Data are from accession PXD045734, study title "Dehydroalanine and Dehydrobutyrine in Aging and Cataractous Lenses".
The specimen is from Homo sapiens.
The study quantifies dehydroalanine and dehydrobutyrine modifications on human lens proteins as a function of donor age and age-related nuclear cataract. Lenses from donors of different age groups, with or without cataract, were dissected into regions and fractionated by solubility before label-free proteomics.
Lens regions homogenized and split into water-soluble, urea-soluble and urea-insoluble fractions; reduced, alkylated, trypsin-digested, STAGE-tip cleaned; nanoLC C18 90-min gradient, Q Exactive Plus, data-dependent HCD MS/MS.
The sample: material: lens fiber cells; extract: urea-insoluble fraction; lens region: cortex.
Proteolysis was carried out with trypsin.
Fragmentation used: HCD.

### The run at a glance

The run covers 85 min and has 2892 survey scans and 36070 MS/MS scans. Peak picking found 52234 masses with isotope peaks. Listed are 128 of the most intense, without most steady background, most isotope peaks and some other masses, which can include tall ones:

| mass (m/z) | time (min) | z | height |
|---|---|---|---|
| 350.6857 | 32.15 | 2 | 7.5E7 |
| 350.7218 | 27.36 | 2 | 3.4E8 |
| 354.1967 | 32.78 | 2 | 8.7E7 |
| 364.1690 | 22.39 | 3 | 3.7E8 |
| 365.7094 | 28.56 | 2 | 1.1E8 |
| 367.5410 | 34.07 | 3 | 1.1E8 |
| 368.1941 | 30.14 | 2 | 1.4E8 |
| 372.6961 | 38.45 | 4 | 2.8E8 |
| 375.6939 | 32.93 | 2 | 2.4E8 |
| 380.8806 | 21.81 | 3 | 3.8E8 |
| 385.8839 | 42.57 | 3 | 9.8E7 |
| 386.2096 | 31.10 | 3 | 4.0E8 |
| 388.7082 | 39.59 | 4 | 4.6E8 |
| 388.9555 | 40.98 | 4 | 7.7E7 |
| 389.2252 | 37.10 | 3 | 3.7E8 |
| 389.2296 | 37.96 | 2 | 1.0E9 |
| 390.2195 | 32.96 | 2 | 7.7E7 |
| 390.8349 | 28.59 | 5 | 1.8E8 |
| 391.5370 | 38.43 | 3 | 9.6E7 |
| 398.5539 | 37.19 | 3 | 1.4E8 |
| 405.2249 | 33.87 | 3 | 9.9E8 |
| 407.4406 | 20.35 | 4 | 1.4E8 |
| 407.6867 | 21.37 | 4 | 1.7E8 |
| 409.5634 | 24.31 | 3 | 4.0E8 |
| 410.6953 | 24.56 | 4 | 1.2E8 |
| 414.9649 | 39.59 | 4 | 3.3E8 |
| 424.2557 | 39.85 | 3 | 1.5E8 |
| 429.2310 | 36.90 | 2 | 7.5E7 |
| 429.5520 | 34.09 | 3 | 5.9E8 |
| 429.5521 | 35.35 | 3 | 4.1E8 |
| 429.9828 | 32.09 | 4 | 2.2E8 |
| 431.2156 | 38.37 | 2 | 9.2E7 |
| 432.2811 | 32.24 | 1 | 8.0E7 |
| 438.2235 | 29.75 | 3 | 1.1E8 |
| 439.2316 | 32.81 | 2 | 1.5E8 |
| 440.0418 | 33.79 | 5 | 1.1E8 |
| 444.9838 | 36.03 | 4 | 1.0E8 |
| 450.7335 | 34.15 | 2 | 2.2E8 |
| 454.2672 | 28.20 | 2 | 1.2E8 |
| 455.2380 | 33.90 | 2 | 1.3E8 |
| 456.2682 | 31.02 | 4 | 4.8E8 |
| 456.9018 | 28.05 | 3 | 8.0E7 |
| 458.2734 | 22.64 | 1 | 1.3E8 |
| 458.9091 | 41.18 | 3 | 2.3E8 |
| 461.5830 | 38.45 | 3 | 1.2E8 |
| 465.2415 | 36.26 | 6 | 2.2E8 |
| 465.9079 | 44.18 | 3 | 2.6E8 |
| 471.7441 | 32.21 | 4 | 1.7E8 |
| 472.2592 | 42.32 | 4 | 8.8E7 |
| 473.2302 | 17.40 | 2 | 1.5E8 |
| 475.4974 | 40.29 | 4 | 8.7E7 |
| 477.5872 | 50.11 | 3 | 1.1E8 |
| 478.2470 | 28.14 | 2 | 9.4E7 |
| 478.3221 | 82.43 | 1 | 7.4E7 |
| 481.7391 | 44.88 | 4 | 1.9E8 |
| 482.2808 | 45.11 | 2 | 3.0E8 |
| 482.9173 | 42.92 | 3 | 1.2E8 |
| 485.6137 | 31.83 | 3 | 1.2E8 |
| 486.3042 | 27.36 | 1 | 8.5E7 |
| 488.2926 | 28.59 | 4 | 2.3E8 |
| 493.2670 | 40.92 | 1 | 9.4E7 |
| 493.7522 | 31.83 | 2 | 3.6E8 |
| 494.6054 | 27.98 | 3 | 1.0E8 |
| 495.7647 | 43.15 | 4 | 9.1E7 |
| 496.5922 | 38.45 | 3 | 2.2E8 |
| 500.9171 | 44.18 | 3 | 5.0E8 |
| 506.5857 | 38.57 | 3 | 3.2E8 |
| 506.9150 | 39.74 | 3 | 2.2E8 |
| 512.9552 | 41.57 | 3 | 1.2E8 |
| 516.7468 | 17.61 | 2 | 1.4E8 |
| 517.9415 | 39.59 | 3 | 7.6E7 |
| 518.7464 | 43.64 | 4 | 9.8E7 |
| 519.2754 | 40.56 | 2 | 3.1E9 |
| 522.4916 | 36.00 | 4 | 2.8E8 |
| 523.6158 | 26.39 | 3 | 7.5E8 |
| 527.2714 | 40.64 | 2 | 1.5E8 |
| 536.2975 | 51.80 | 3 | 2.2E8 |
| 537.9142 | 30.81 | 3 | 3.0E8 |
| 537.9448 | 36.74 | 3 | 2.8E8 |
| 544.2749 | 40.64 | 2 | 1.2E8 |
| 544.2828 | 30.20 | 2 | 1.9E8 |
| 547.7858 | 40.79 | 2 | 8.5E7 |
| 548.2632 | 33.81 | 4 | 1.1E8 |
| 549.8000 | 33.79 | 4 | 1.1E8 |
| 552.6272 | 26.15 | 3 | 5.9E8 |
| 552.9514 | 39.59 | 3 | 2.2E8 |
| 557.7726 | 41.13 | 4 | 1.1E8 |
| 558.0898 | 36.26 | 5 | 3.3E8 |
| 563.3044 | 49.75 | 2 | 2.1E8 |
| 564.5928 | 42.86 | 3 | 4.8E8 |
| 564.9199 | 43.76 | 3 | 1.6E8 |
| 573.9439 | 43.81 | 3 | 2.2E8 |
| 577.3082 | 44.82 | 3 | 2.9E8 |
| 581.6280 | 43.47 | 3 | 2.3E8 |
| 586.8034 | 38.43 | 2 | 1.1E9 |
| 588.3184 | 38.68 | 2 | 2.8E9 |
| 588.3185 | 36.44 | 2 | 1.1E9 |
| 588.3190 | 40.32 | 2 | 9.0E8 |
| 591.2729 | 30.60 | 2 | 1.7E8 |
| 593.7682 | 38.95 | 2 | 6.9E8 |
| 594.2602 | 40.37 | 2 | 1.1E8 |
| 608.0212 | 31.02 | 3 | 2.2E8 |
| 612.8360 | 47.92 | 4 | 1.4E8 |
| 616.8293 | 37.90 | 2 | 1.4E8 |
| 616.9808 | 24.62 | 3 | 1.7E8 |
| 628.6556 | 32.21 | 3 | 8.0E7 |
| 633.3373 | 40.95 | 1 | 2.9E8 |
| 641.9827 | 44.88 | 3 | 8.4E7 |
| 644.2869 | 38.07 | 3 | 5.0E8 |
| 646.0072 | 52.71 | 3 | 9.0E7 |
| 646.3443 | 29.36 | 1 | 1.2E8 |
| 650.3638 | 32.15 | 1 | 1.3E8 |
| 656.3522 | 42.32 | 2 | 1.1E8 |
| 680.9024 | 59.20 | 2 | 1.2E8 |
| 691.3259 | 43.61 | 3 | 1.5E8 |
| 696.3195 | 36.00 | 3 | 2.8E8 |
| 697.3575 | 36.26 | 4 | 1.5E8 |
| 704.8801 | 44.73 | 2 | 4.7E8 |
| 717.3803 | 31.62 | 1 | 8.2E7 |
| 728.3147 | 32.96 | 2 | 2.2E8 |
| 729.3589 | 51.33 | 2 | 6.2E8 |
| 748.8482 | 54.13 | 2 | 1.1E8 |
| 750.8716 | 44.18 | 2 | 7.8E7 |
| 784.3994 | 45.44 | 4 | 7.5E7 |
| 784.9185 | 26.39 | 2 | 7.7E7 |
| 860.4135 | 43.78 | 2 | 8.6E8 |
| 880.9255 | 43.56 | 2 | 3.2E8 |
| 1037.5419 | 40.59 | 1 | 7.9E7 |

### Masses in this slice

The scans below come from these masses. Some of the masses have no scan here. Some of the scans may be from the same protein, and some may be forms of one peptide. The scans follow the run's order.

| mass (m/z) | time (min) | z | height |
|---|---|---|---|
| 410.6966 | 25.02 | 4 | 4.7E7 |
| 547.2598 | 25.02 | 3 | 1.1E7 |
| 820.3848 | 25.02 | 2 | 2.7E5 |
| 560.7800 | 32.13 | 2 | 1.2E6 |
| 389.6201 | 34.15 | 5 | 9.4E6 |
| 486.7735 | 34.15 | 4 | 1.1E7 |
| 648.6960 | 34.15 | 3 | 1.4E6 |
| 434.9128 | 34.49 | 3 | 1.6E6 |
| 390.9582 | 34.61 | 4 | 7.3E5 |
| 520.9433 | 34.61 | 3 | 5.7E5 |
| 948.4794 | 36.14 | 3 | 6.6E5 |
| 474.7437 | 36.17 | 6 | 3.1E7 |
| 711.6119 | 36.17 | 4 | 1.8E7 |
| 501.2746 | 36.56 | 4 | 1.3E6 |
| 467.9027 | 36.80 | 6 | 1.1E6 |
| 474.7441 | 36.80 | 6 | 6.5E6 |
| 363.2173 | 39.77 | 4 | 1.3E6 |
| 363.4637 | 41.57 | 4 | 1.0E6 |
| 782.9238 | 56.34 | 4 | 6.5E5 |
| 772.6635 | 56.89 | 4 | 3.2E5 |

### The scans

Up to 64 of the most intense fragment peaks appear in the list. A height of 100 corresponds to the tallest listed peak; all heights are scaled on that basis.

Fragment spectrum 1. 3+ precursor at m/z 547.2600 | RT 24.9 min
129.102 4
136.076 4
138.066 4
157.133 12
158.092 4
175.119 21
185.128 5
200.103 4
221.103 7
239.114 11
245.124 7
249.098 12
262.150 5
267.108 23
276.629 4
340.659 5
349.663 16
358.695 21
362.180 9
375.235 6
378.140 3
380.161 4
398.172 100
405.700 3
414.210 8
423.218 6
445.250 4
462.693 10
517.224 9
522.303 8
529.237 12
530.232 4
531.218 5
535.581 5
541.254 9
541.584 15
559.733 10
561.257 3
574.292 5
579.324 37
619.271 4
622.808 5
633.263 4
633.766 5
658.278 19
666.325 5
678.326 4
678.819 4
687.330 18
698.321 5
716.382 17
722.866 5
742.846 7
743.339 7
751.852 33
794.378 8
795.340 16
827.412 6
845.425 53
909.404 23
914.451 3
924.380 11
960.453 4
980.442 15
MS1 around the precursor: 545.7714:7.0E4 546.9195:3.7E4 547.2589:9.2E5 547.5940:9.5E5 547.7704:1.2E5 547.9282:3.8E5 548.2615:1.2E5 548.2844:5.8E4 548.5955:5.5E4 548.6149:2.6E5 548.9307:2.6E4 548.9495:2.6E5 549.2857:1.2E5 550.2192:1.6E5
Rank 1: HEERQDEHGFISR
Match probability: 99%
What each peak is: b6 2+ = 398.172, y7 = 845.425, y5 = 579.324, y12 2+ = 751.852, b2 = 267.108, y6 2+ = 358.695, y1 = 175.119, y11 2+ = 687.330, y6 = 716.382, b6 = 795.340, precursor-NH3 3+ = 541.584, int(ERQD) = 529.237, b2-H2O = 249.098, a2 = 239.114, b7 = 924.380, b7 2+ = 462.693, b9 2+ = 559.733, precursor-H2O 3+ = 541.254, y7-H2O 2+ = 414.210, y4 = 522.303, y12-NH3 2+ = 743.339, y2-NH3 = 245.124, y12-H2O 2+ = 742.846, y7 2+ = 423.218, y7-H2O = 827.412, y3 = 375.235, b8 2+ = 531.218, b5 2+ = 340.659, y10 2+ = 622.808, y2 = 262.150, b10 2+ iso1 = 633.766, b10 2+ = 633.263, b4 2+ = 276.629, y8 = 960.453, y11-NH3 2+ = 678.819, y11-H2O 2+ = 678.326, y1-NH3 = 158.092, b3-H2O = 378.140

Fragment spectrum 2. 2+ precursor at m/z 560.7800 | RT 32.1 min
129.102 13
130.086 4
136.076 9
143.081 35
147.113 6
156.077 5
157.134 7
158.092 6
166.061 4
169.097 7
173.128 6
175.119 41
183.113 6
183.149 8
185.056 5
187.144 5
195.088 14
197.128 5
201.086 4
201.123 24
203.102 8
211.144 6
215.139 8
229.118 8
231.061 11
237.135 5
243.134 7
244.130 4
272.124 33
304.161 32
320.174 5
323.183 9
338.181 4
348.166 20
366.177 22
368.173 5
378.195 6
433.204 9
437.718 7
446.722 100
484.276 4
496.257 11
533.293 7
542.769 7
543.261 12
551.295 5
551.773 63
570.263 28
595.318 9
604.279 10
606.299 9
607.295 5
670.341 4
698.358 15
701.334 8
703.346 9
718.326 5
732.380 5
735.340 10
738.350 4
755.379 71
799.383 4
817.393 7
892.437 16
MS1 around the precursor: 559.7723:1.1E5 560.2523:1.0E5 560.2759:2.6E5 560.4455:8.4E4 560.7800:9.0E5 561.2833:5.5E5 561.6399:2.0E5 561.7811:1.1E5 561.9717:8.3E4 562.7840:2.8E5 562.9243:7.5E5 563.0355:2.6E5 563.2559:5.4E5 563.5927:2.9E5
Rank 1: EVHGKHEER
Match probability: 99%
What each peak is: y7 2+ = 446.722, y6 = 755.379, precursor-H2O 2+ = 551.773, y1 = 175.119, y2 = 304.161, y4 = 570.263, a2 = 201.123, b3 = 366.177, b3-H2O = 348.166, y7 = 892.437, y5 = 698.358, int(HG) = 195.088, y8 2+ = 496.257, y3 = 433.204, int(HGK) = 323.183, b2 = 229.118, b7 = 817.393, y7-H2O 2+ = 437.718, y6 2+ = 378.195, y1-NH3 = 158.092, b5 = 551.295, int(VH) = 237.135, y6-NH3 = 738.350, b7-H2O = 799.383, a3 = 338.181, b6-H2O = 670.341

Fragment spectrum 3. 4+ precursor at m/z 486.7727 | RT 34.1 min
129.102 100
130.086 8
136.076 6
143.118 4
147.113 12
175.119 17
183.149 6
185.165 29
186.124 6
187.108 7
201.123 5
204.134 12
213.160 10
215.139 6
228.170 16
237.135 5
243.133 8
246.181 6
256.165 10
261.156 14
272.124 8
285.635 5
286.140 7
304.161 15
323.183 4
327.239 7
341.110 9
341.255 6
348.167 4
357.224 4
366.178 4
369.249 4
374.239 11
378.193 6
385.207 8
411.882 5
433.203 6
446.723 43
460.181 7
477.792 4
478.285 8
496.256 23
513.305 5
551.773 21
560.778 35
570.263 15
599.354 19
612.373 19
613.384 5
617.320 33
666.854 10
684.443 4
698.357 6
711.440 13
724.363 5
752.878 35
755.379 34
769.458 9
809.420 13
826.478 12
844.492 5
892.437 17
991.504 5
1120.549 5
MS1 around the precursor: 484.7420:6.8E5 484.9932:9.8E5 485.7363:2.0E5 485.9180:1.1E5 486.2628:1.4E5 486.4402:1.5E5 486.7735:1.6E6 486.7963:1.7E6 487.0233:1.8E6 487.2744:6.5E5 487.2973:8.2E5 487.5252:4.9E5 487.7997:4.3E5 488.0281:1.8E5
Compared with scan 2, the neutral mass is about 823.52 Da heavier. Shared peaks include that scan's y3, y4, y5, y6, y6 2+, y7, y7 2+ and y8 2+.
Rank 1: VKVLGDVIEVHGKHEER
Match probability: 99%
What each peak is: y7 2+ = 446.723, y13 2+ = 752.878, y9 2+ = 560.778, y6 = 755.379, y10 2+ = 617.320, int(VL-CO) = 185.165, y8 2+ = 496.256, y9-H2O 2+ = 551.773, b6 = 612.373, y7 = 892.437, y1 = 175.119, b2 = 228.170, y2 = 304.161, y4 = 570.263, y14 2+ = 809.420, b7 = 711.440, int(VL) = 213.160, y11 2+ = 666.854, int(GDV) = 272.124, int(IE) = 243.133, int(VLGD) = 385.207, int(LGD) = 286.140, b3 = 327.239, int(GK) = 186.124, y6 2+ = 378.193, y3 = 433.203, y5 = 698.357, int(KVL) = 341.255, int(IE-CO) = 215.139, y10 3+ = 411.882, int(VH) = 237.135, y8 = 991.504, y4 2+ = 285.635, y12 2+ = 724.363, y9 = 1120.549, int(EVH-H2O) = 348.167, int(HGK) = 323.183, int(EVH) = 366.178

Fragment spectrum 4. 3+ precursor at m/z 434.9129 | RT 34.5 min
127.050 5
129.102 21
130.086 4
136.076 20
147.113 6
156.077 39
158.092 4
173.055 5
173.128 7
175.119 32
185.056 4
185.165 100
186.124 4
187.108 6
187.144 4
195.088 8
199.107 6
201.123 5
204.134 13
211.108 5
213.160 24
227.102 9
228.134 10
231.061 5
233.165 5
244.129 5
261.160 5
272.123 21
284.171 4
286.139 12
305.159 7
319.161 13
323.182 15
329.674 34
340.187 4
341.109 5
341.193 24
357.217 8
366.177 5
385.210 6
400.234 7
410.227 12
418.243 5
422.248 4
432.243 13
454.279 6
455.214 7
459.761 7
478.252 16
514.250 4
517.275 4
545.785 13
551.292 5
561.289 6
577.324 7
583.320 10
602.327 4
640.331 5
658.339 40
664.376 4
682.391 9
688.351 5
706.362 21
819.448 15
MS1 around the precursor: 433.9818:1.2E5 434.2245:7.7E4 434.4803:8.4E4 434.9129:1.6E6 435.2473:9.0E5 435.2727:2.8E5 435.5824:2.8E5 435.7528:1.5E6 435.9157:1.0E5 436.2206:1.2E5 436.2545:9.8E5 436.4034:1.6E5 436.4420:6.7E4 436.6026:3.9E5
Rank 1: VLGDVIEVHGKH
Match probability: 99%
What each peak is: a2 = 185.165, y1 = 156.077, b2 = 213.160, y3 = 341.193, y6 = 706.362, int(GDV) = 272.123, y4 = 478.252, y7 = 819.448, y3-H2O = 323.182, y10 2+ = 545.785, y7 2+ = 410.227, int(LGD) = 286.139, int(HG) = 195.088, y8 2+ = 459.761, y5 = 577.324, b4 = 385.210, int(GD) = 173.055, int(EVH) = 366.177, y6-H2O = 688.351, y2 = 284.171, y9 2+ = 517.275, int(VHGK) = 422.248, int(GK) = 186.124, y11 2+ = 602.327

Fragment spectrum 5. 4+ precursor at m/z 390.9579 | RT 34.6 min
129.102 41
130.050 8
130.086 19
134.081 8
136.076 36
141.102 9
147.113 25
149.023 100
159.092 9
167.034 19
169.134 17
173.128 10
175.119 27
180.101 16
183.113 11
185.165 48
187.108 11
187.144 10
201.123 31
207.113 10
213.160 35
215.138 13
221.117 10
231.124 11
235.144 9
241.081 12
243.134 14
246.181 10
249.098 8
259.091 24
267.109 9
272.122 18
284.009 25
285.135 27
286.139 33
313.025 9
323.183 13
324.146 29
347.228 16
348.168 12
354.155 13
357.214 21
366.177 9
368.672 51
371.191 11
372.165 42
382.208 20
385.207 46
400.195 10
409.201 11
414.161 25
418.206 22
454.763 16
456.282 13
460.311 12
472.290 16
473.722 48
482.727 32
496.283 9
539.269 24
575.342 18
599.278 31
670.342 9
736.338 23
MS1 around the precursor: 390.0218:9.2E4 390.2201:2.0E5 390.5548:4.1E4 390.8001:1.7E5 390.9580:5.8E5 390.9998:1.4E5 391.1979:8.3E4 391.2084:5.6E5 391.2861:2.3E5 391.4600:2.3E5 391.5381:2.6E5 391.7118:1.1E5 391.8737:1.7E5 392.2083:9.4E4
Compared with scan 4, this peptide measures about 258.09 Da heavier. Recurring here: that scan's b2 and b4. Shifted by that mass, divided by the ion's charge: scan 4's y1 to 414.161 (y3 here), y3 to 599.278 (y5 here), y4 to 736.338 (y6 here), y7 2+ to 539.269 (y9 2+ here).
Rank 1: VLGDVIEVHGKHEE
Match probability: 99%
What each peak is: y6 2+ = 368.672, y8-H2O 2+ = 473.722, a2 = 185.165, b4 = 385.207, b2 = 213.160, int(LGD) = 286.139, y8 2+ = 482.727, y5 = 599.278, y3 = 414.161, y2-H2O = 259.091, y9 2+ = 539.269, y6 = 736.338, y7 2+ = 418.206, a4 = 357.214, int(GDV) = 272.122, int(HGK) = 323.183, int(EVH-H2O) = 348.168, y7-H2O 2+ = 409.201, int(EVH) = 366.177, y1-H2O = 130.050

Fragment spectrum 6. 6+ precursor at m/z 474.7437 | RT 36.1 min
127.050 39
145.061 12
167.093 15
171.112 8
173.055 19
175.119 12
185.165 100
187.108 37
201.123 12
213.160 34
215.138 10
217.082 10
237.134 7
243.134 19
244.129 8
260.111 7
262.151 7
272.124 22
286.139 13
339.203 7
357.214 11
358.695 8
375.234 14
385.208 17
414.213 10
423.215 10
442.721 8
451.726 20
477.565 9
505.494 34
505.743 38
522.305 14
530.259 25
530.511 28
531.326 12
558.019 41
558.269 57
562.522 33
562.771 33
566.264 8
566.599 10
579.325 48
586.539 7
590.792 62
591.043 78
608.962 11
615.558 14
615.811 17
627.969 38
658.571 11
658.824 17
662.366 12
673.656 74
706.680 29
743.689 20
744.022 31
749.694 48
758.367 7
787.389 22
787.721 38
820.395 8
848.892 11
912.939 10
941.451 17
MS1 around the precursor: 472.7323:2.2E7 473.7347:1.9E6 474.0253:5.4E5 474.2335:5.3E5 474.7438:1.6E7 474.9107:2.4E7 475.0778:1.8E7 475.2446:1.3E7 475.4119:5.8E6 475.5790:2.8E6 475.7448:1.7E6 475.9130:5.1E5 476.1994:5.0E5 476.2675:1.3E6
Rank 1: VLGDVIEVHGKH(cam)EERQDEHGFISR
Match probability: 25%
Also possible: VLGDVIEVHGKHEERQDEH(cam)GFISR (10%); VLGDVIEVHGKHEERQDE(cam)HGFISR (10%); VLGDVIEVHGKHE(cam)ERQDEHGFISR (5%); something else (50%)
The fragments leave the site open.
What each peak is (best match): a2 = 185.165, y16 3+ = 673.656, y18 3+ = 749.694, y5 = 579.325, y19 3+ iso1 = 787.721, y15 3+ = 627.969, b2 = 213.160, y17 3+ = 706.680, y19 3+ = 787.389, int(GDV) = 272.124, y15 2+ = 941.451, b4 = 385.208, y4 = 522.305, y3 = 375.234, int(LGD) = 286.139, y1 = 175.119, b12-H2O 2+ = 662.366, y13 2+ = 848.892, y14 3+ = 608.962, a4 = 357.214, y7-H2O 2+ = 414.213, y7 2+ = 423.215, y14 2+ = 912.939, y13 3+ iso1 = 566.599, y6 2+ = 358.695, y13 3+ = 566.264, y2 = 262.151

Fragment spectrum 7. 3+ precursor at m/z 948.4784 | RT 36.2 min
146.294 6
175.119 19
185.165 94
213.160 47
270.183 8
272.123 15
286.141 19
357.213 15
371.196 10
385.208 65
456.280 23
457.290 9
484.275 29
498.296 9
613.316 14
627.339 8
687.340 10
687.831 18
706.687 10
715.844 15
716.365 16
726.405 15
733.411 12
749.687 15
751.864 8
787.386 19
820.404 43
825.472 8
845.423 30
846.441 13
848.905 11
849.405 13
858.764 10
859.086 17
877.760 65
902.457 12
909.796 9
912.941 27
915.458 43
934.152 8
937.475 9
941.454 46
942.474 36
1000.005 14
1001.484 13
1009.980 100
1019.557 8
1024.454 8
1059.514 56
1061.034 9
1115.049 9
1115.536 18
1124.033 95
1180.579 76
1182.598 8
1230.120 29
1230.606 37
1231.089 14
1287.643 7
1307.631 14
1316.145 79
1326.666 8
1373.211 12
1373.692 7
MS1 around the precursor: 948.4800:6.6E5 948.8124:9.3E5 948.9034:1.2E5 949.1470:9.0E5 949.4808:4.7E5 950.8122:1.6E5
Rank 1: VLGDVIEVHGKH(cam)EERQDEHGFISR
Match probability: 30%
Also possible: VLGDVIEVHGKHEE(cam)RQDEHGFISR (15%); VLGDVIEVHGKHEERQD(cam)EHGFISR (15%); VLGDVIEVHGK(cam)HEERQDEHGFISR (5%); something else (35%)
The fragments leave the site open.
What each peak is (best match): y16 2+ = 1009.980, y18 2+ = 1124.033, a2 = 185.165, y22 2+ = 1316.145, y19 2+ = 1180.579, b4 = 385.208, y22 3+ = 877.760, y17 2+ = 1059.514, b2 = 213.160, y15 2+ = 941.454, y23 3+ = 915.458, b16 2+ = 942.474, y7 = 845.423, y20 2+ = 1230.120, b5 = 484.275, y14 2+ = 912.941, a5 = 456.280, int(LGD) = 286.141, y1 = 175.119, y18-NH3 2+ = 1115.536, a4 = 357.213, b7 = 726.405, int(GDV) = 272.123, y22-NH3 2+ = 1307.631, b17 2+ = 1000.005, y16-NH3 2+ = 1001.484, y13 2+ iso1 = 849.405, y13 2+ = 848.905, y11 2+ = 687.340, y18-H2O 2+ = 1115.049, b3 = 270.183, b23-NH3 2+ = 1326.666, b8 = 825.472, y12 2+ = 751.864, b10 = 1019.557, y21 2+ = 1287.643

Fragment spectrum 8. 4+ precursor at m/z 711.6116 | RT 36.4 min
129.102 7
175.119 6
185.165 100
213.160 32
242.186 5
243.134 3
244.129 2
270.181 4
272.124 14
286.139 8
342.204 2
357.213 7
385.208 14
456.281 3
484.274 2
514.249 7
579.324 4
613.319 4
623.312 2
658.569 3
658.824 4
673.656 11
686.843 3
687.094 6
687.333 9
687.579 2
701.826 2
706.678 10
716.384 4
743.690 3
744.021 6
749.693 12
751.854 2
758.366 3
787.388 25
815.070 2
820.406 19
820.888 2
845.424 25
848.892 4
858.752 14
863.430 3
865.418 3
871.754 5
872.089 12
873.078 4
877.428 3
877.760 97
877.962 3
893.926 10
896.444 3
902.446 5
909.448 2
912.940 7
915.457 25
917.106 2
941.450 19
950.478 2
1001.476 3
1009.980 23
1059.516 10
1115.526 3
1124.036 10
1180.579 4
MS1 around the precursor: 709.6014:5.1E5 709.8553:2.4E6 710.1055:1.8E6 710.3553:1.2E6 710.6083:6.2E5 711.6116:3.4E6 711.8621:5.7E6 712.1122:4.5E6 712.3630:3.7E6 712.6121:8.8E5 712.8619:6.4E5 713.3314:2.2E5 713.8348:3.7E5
Relative to scan 1, the neutral mass is about 1203.66 Da heavier. Shared peaks include that scan's y1, y5, y6, y7, y11 2+ and y12 2+.
Rank 1: VLGDVIEVHGKH(cam)EERQDEHGFISR
Match probability: 80%
Also possible: VLGDVIEVHGK(cam)HEERQDEHGFISR (5%); something else (15%)
The fragments leave the site open.
What each peak is (best match): a2 = 185.165, y22 3+ = 877.760, b2 = 213.160, y19 3+ = 787.388, y23 3+ = 915.457, y7 = 845.424, y16 2+ = 1009.980, y15 2+ = 941.450, y20 3+ = 820.406, b4 = 385.208, int(GDV) = 272.124, y21 3+ = 858.752, y18 3+ = 749.693, y16 3+ = 673.656, y17 3+ = 706.678, y17 2+ = 1059.516, y18 2+ = 1124.036, y11 2+ = 687.333, int(LGD) = 286.139, y14 2+ = 912.940, a4 = 357.213, y23 4+ iso1 = 687.094, y1 = 175.119, a3 = 242.186, b3 = 270.181, y19 2+ = 1180.579, y22 4+ iso1 = 658.824, y5 = 579.324, y13 2+ = 848.892, y6 = 716.384, y16-NH3 2+ = 1001.476, y22 4+ = 658.569, y23 4+ = 686.843, y18-NH3 2+ = 1115.526, int(IE) = 243.134, a5 = 456.281, b5 = 484.274, int(VIE) = 342.204, y12 2+ = 751.854

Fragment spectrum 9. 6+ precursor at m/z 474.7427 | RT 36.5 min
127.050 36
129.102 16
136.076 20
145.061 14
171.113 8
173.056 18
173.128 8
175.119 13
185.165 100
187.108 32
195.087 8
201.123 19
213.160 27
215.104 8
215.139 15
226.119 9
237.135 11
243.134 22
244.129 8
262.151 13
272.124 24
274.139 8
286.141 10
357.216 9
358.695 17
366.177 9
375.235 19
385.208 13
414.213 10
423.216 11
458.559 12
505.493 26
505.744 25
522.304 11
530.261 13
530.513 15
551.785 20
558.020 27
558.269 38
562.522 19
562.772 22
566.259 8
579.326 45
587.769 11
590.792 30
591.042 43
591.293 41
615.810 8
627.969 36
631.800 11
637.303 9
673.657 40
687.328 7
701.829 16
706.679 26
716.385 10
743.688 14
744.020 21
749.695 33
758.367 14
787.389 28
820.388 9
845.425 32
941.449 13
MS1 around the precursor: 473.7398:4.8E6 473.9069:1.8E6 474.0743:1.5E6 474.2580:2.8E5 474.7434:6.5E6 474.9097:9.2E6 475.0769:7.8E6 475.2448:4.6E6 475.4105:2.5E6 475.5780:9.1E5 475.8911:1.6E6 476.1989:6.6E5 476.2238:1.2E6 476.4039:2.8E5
Rank 1: VLGDVIEVHGK(cam)HEERQDEHGFISR
Match probability: 45%
Also possible: VLGDVIEVHGKH(cam)EERQDEHGFISR (15%); VLGDVIEVH(cam)GKHEERQDEHGFISR (5%); something else (35%)
The fragments leave the site open.
What each peak is (best match): a2 = 185.165, y5 = 579.326, y16 3+ = 673.657, y15 3+ = 627.969, y18 3+ = 749.695, int(DV-CO) = 187.108, y7 = 845.425, y19 3+ = 787.389, b2 = 213.160, y17 3+ = 706.679, int(GDV) = 272.124, int(IE) = 243.134, y3 = 375.235, int(IS) = 201.123, int(GD) = 173.056, y6 2+ = 358.695, int(IE-CO) = 215.139, int(GD-CO) = 145.061, b4 = 385.208, y1 = 175.119, y15 2+ = 941.449, y2 = 262.151, y11 3+ = 458.559, y4 = 522.304, int(VH) = 237.135, y7 2+ = 423.216, int(LGD) = 286.141, y7-H2O 2+ = 414.213, y6 = 716.385, a4 = 357.216, int(EVH) = 366.177, y13 2+ = 820.388, int(LG) = 171.113, int(IS-CO) = 173.128, int(DV) = 215.104, int(HG) = 195.087, y11 2+ = 687.328

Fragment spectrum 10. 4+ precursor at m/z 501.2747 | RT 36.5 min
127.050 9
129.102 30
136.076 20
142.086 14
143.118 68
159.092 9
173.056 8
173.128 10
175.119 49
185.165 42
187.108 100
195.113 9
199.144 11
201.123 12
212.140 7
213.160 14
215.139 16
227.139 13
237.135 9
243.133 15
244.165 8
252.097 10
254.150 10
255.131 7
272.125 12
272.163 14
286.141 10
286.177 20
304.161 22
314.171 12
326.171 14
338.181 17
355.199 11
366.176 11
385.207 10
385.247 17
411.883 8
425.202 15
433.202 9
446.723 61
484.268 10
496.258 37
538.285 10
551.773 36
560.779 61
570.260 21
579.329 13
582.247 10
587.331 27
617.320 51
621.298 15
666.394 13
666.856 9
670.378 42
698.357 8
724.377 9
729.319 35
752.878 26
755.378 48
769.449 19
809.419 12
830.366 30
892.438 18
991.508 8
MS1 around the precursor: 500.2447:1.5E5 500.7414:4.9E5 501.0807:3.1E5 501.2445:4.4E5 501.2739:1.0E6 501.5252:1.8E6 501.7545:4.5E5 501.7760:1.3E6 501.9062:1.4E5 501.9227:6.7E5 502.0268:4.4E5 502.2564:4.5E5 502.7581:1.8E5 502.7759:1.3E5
Relative to scan 3, this peptide measures about 58.01 Da heavier. Shared peaks include scan 3's y8, y8 2+, y9 2+, y10 2+, y10 3+, y11 2+, y13 2+ and y14 2+. Shifted by that mass: that scan's b2 to 286.177, b3 to 385.247, b6 to 670.378, b7 to 769.449.
Rank 1: VK(cm)VLGDVIEVHGKHEER
Match probability: 75%
Also possible: something else (25%)
What each peak is: y9 2+ = 560.779, y7 2+ = 446.723, y10 2+ = 617.320, y1 = 175.119, y6 = 755.378, int(VL-CO) = 185.165, b6 = 670.378, y8 2+ = 496.258, y9-H2O 2+ = 551.773, y13 2+ = 752.878, y2 = 304.161, y4 = 570.260, b2 = 286.177, b7 = 769.449, y7 = 892.438, b3 = 385.247, int(IE-CO) = 215.139, int(IE) = 243.133, int(VL) = 213.160, y14 2+ = 809.419, int(GDV) = 272.125, int(EVH) = 366.176, int(VLGD) = 385.207, int(LGD) = 286.141, y11 2+ = 666.856, y3 = 433.202, int(VH) = 237.135, y5 = 698.357, y10 3+ = 411.883, y8 = 991.508, int(GD) = 173.056

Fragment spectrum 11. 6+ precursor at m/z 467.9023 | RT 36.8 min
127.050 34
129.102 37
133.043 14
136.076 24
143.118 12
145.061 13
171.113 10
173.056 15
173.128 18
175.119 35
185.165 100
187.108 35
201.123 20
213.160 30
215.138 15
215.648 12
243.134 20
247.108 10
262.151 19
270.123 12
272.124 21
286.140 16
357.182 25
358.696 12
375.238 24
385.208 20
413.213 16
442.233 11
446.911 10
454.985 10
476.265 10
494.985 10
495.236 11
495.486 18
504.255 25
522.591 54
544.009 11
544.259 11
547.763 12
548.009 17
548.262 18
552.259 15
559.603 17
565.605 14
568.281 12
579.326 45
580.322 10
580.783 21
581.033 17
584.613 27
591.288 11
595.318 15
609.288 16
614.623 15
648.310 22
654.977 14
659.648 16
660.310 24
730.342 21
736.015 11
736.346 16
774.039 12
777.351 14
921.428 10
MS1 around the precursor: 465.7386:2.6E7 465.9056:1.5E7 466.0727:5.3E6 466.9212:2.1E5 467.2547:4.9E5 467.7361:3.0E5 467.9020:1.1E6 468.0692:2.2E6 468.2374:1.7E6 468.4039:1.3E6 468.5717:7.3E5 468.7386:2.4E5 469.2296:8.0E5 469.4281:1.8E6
Rank 1: VLGDVIEVH(ox)GKHEERQDEHGFISR
Match probability: 15%
Also possible: VLGDVIEVHGKH(ox)EERQDEHGFISR (15%); something else (70%)
The fragments leave the site open.
What each peak is (best match): a2 = 185.165, y5 = 579.326, y1 = 175.119, b2 = 213.160, y3 = 375.238, int(GDV) = 272.124, b4 = 385.208, y2 = 262.151, int(LGD) = 286.140, y18 3+ iso1 = 736.346, y6 2+ = 358.696, y18 3+ = 736.015

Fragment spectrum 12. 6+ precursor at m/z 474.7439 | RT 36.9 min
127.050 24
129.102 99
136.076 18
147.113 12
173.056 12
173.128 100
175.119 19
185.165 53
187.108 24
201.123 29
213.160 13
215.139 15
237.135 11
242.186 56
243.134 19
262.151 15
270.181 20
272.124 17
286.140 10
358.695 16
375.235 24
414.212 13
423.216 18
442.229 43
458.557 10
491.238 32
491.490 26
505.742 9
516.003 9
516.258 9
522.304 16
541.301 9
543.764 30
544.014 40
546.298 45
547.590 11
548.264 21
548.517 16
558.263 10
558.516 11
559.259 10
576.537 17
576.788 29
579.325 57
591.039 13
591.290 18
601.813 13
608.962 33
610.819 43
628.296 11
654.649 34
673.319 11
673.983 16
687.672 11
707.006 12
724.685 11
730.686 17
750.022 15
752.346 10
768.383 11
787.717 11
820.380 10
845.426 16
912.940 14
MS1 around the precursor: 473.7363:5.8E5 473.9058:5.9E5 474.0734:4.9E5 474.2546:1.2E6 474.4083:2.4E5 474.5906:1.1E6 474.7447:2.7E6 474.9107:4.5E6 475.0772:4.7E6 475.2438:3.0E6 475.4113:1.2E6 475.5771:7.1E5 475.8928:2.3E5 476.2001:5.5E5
Relative to scan 1, this peptide measures about 1203.66 Da heavier. The peaks in common include that scan's y1, y2, y3, y4, y5, y6 2+, y7 and y7 2+.
Rank 1: (cam)-VLGDVIEVHGKHEERQDEHGFISR
Match probability: 60%
Also possible: VLGD(cam)VIEVHGKHEERQDEHGFISR (10%); something else (30%)
The fragments leave the site open.
What each peak is (best match): a1 = 129.102, y5 = 579.325, a2 = 242.186, b4 = 442.229, y16 3+ = 654.649, y15 3+ = 608.962, y3 = 375.235, b2 = 270.181, y1 = 175.119, y7 2+ = 423.216, int(GDV) = 272.124, y18 3+ = 730.686, y7 = 845.426, y6 2+ = 358.695, y4 = 522.304, y2 = 262.151, y15 2+ = 912.940, y7-H2O 2+ = 414.212, y19 3+ = 768.383, y17 3+ = 687.672, y13 2+ = 820.380, int(LGD) = 286.140, y11 3+ = 458.557, b5 = 541.301

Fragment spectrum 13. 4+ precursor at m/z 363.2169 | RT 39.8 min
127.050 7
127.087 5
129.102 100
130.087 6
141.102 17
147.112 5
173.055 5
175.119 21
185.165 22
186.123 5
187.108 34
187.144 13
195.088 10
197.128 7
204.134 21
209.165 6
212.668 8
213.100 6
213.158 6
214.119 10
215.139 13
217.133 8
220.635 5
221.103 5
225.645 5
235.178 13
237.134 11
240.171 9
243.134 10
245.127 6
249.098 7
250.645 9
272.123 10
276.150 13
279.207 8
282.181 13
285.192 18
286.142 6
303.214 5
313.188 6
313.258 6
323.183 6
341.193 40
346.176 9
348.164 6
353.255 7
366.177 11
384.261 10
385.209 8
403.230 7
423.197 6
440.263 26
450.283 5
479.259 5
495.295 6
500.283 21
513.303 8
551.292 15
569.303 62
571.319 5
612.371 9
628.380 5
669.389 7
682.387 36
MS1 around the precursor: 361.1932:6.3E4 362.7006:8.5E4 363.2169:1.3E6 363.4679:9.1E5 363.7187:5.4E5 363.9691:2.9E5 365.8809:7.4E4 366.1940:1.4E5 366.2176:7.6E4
Rank 1: (cam)-VKVLGDVIEVHGK
Match probability: 50%
Also possible: VK(cam)VLGDVIEVHGK (20%); something else (30%)
The fragments leave the site open.
What each peak is (best match): a1 = 129.102, y5 = 569.303, y3 = 341.193, y6 = 682.387, y2-NH3 = 187.108, y4 = 440.263, int(VL-CO) = 185.165, y2 = 204.134, b2 = 285.192, y5-H2O = 551.292, int(IE-CO) = 215.139, y5-H2O 2+ = 276.150, int(EVH) = 366.177, int(VH) = 237.134, int(IE) = 243.134, int(HG) = 195.088, b3 = 384.261, int(GDV) = 272.123, b4-H2O 2+ = 240.171, int(VLGD) = 385.209, b6 = 669.389, int(EVH-H2O) = 348.164, int(VL) = 213.158, int(LGD) = 286.142, y3-H2O = 323.183, y1-NH3 = 130.087, int(EVHG) = 423.197, int(GD) = 173.055, y2-H2O = 186.123, y1 = 147.112, y4 2+ = 220.635, int(IEVH) = 479.259

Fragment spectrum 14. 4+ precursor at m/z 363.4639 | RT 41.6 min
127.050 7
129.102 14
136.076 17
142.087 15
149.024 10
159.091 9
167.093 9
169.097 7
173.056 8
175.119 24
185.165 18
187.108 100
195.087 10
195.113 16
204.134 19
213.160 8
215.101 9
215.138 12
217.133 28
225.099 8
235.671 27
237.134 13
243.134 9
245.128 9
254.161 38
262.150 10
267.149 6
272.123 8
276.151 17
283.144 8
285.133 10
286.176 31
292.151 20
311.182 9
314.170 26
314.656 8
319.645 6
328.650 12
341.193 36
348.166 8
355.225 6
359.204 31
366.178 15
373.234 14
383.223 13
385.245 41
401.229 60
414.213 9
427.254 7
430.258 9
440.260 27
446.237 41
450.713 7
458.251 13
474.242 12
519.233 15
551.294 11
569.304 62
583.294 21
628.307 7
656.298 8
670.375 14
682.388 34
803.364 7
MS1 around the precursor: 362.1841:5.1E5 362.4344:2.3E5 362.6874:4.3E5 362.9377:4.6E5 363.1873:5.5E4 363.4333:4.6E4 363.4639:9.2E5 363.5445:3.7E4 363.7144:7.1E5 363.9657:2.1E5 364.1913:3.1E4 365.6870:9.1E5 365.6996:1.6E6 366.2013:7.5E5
Rank 1: VK(cm)VLGDVIEVHGK
Match probability: 70%
Also possible: something else (30%)
What each peak is: y2-NH3 = 187.108, y5 = 569.304, b3 = 385.245, y3 = 341.193, y6 = 682.388, precursor-NH3 4+ = 359.204, b2 = 286.176, y4 = 440.260, y2 = 204.134, y5-H2O 2+ = 276.151, int(EVH) = 366.178, b6 = 670.375, y1-H2O = 129.102, y5-H2O = 551.294, int(GDV) = 272.123, int(EVH-H2O) = 348.166

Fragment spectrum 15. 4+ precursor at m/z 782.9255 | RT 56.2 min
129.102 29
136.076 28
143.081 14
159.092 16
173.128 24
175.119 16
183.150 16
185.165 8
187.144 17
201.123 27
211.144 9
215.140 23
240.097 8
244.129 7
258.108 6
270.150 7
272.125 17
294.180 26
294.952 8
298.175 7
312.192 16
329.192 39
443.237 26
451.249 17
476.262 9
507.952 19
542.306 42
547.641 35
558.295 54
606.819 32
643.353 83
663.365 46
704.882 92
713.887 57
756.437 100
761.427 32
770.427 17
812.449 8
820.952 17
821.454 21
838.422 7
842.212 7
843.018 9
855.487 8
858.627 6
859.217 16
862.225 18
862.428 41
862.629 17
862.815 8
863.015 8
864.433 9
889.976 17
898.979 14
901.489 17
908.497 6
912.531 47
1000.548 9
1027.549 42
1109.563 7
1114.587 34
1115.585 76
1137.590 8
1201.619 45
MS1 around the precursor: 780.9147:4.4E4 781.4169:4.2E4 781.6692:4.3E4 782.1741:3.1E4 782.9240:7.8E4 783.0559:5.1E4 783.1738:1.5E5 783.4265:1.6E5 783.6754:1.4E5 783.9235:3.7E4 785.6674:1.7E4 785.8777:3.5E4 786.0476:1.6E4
Rank 1: KYRIPAD(cam)VDPLTITSSLSSDGVLTVNGPR
Match probability: 35%
Also possible: (cam)-KYRIPADVDPLTITSSLSSDGVLTVNGPR (15%); K(cam)YRIPADVDPLTITSSLSSDGVLTVNGPR (15%); something else (35%)
The fragments leave the site open.
What each peak is (best match): y7 = 756.437, b12-H2O 2+ = 704.882, y6 = 643.353, b9 = 1115.585, b12 2+ = 713.887, b9 2+ = 558.295, y9 = 912.531, b11 2+ = 663.365, y12 = 1201.619, y10 = 1027.549, y5 = 542.306, y3 = 329.192, b14 3+ = 547.641, y11 = 1114.587, b10 2+ = 606.819, b13-H2O 2+ = 761.427, imm. Y = 136.076, int(SL) = 201.123, int(PLT-H2O) = 294.180, y4 = 443.237, int(SL-CO) = 173.128, int(LT) = 215.140, b14 2+ iso1 = 821.454, b14 2+ = 820.952, b7 2+ = 451.249, int(LT-CO) = 187.144, int(D(cam)V) = 272.125, b7 = 901.489, b13 2+ = 770.427, y1 = 175.119, int(IP-CO) = 183.150, int(PLT) = 312.192, b16-H2O 2+ = 898.979, int(IP) = 211.144, b12 3+ = 476.262, b8 = 1000.548, b21 2+ = 1137.590, b14-NH3 2+ = 812.449, int(D(cam)V-CO) = 244.129

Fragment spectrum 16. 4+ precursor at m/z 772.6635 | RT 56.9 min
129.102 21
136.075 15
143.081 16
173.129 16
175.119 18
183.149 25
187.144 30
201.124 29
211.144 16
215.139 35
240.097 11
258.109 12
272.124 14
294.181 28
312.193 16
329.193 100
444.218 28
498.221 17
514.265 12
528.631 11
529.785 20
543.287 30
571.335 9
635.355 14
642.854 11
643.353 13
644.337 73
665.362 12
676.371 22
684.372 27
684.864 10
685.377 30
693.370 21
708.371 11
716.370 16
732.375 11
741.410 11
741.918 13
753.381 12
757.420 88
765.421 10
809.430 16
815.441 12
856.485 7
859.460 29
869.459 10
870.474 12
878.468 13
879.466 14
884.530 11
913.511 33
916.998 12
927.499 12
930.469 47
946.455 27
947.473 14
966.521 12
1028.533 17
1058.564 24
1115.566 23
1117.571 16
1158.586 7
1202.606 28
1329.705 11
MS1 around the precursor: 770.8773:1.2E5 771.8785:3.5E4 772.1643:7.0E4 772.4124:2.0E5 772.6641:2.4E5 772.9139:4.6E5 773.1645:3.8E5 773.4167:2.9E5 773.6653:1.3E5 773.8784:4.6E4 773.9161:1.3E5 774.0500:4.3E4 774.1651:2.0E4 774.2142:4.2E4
Rank 1: YRIPADVDP(ox)LTITSSLSSDGVLTVNGPRK
Match probability: 35%
Also possible: something else (65%)
What each peak is: b8 = 930.469, y17 2+ = 859.460, y1-H2O = 129.102, b6 = 716.370, imm. Y = 136.075, y13 2+ = 665.362, y19 2+ = 966.521, b7 = 815.441, y13 = 1329.705, y8 = 884.530, y15 2+ = 765.421, y5 = 571.335

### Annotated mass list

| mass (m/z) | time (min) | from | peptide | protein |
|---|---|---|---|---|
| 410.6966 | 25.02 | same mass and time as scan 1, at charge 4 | HEERQDEHGFISR | CRYAB |
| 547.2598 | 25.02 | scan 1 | HEERQDEHGFISR | CRYAB |
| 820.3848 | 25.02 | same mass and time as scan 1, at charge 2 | HEERQDEHGFISR | CRYAB |
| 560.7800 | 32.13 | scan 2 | EVHGKHEER | CRYAB |
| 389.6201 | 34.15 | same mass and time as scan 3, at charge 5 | VKVLGDVIEVHGKHEER | CRYAB |
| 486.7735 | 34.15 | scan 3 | VKVLGDVIEVHGKHEER | CRYAB |
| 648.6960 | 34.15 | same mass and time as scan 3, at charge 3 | VKVLGDVIEVHGKHEER | CRYAB |
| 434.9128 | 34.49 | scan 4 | VLGDVIEVHGKH | CRYAB |
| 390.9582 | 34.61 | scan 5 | VLGDVIEVHGKHEE | CRYAB |
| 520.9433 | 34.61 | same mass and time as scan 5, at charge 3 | VLGDVIEVHGKHEE | CRYAB |
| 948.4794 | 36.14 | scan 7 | VLGDVIEVHGKH(cam)EERQDEHGFISR (only a guess) | CRYAB, if the peptide is right |
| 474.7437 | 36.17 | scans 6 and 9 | VLGDVIEVHGK(cam)HEERQDEHGFISR (only a guess) | CRYAB, if the peptide is right |
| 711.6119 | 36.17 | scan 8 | VLGDVIEVHGKH(cam)EERQDEHGFISR (site uncertain) | CRYAB |
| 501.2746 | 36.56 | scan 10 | VK(cm)VLGDVIEVHGKHEER (uncertain) | CRYAB, if the peptide is right |
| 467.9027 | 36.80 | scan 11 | VLGDVIEVH(ox)GKHEERQDEHGFISR (only a guess) | CRYAB, if the peptide is right |
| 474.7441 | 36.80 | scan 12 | (cam)-VLGDVIEVHGKHEERQDEHGFISR (uncertain) | CRYAB, if the peptide is right |
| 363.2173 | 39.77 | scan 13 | (cam)-VKVLGDVIEVHGK (uncertain) | CRYAB, if the peptide is right |
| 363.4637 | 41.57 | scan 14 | VK(cm)VLGDVIEVHGK (uncertain) | CRYAB, if the peptide is right |
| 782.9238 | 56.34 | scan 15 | KYRIPAD(cam)VDPLTITSSLSSDGVLTVNGPR (only a guess) | CRYAB, if the peptide is right |
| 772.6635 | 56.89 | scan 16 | YRIPADVDP(ox)LTITSSLSSDGVLTVNGPRK (only a guess) | CRYAB, if the peptide is right |

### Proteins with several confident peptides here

- Scans 1, 2, 3, 4, 5 and 8: 6 peptides of Alpha-crystallin B chain (CRYAB, P02511). These scans cover residues 91-116 of its 175 residues. Scans 6, 7, 9, 10, 11, 12, 13, 14, 15 and 16 may belong here too.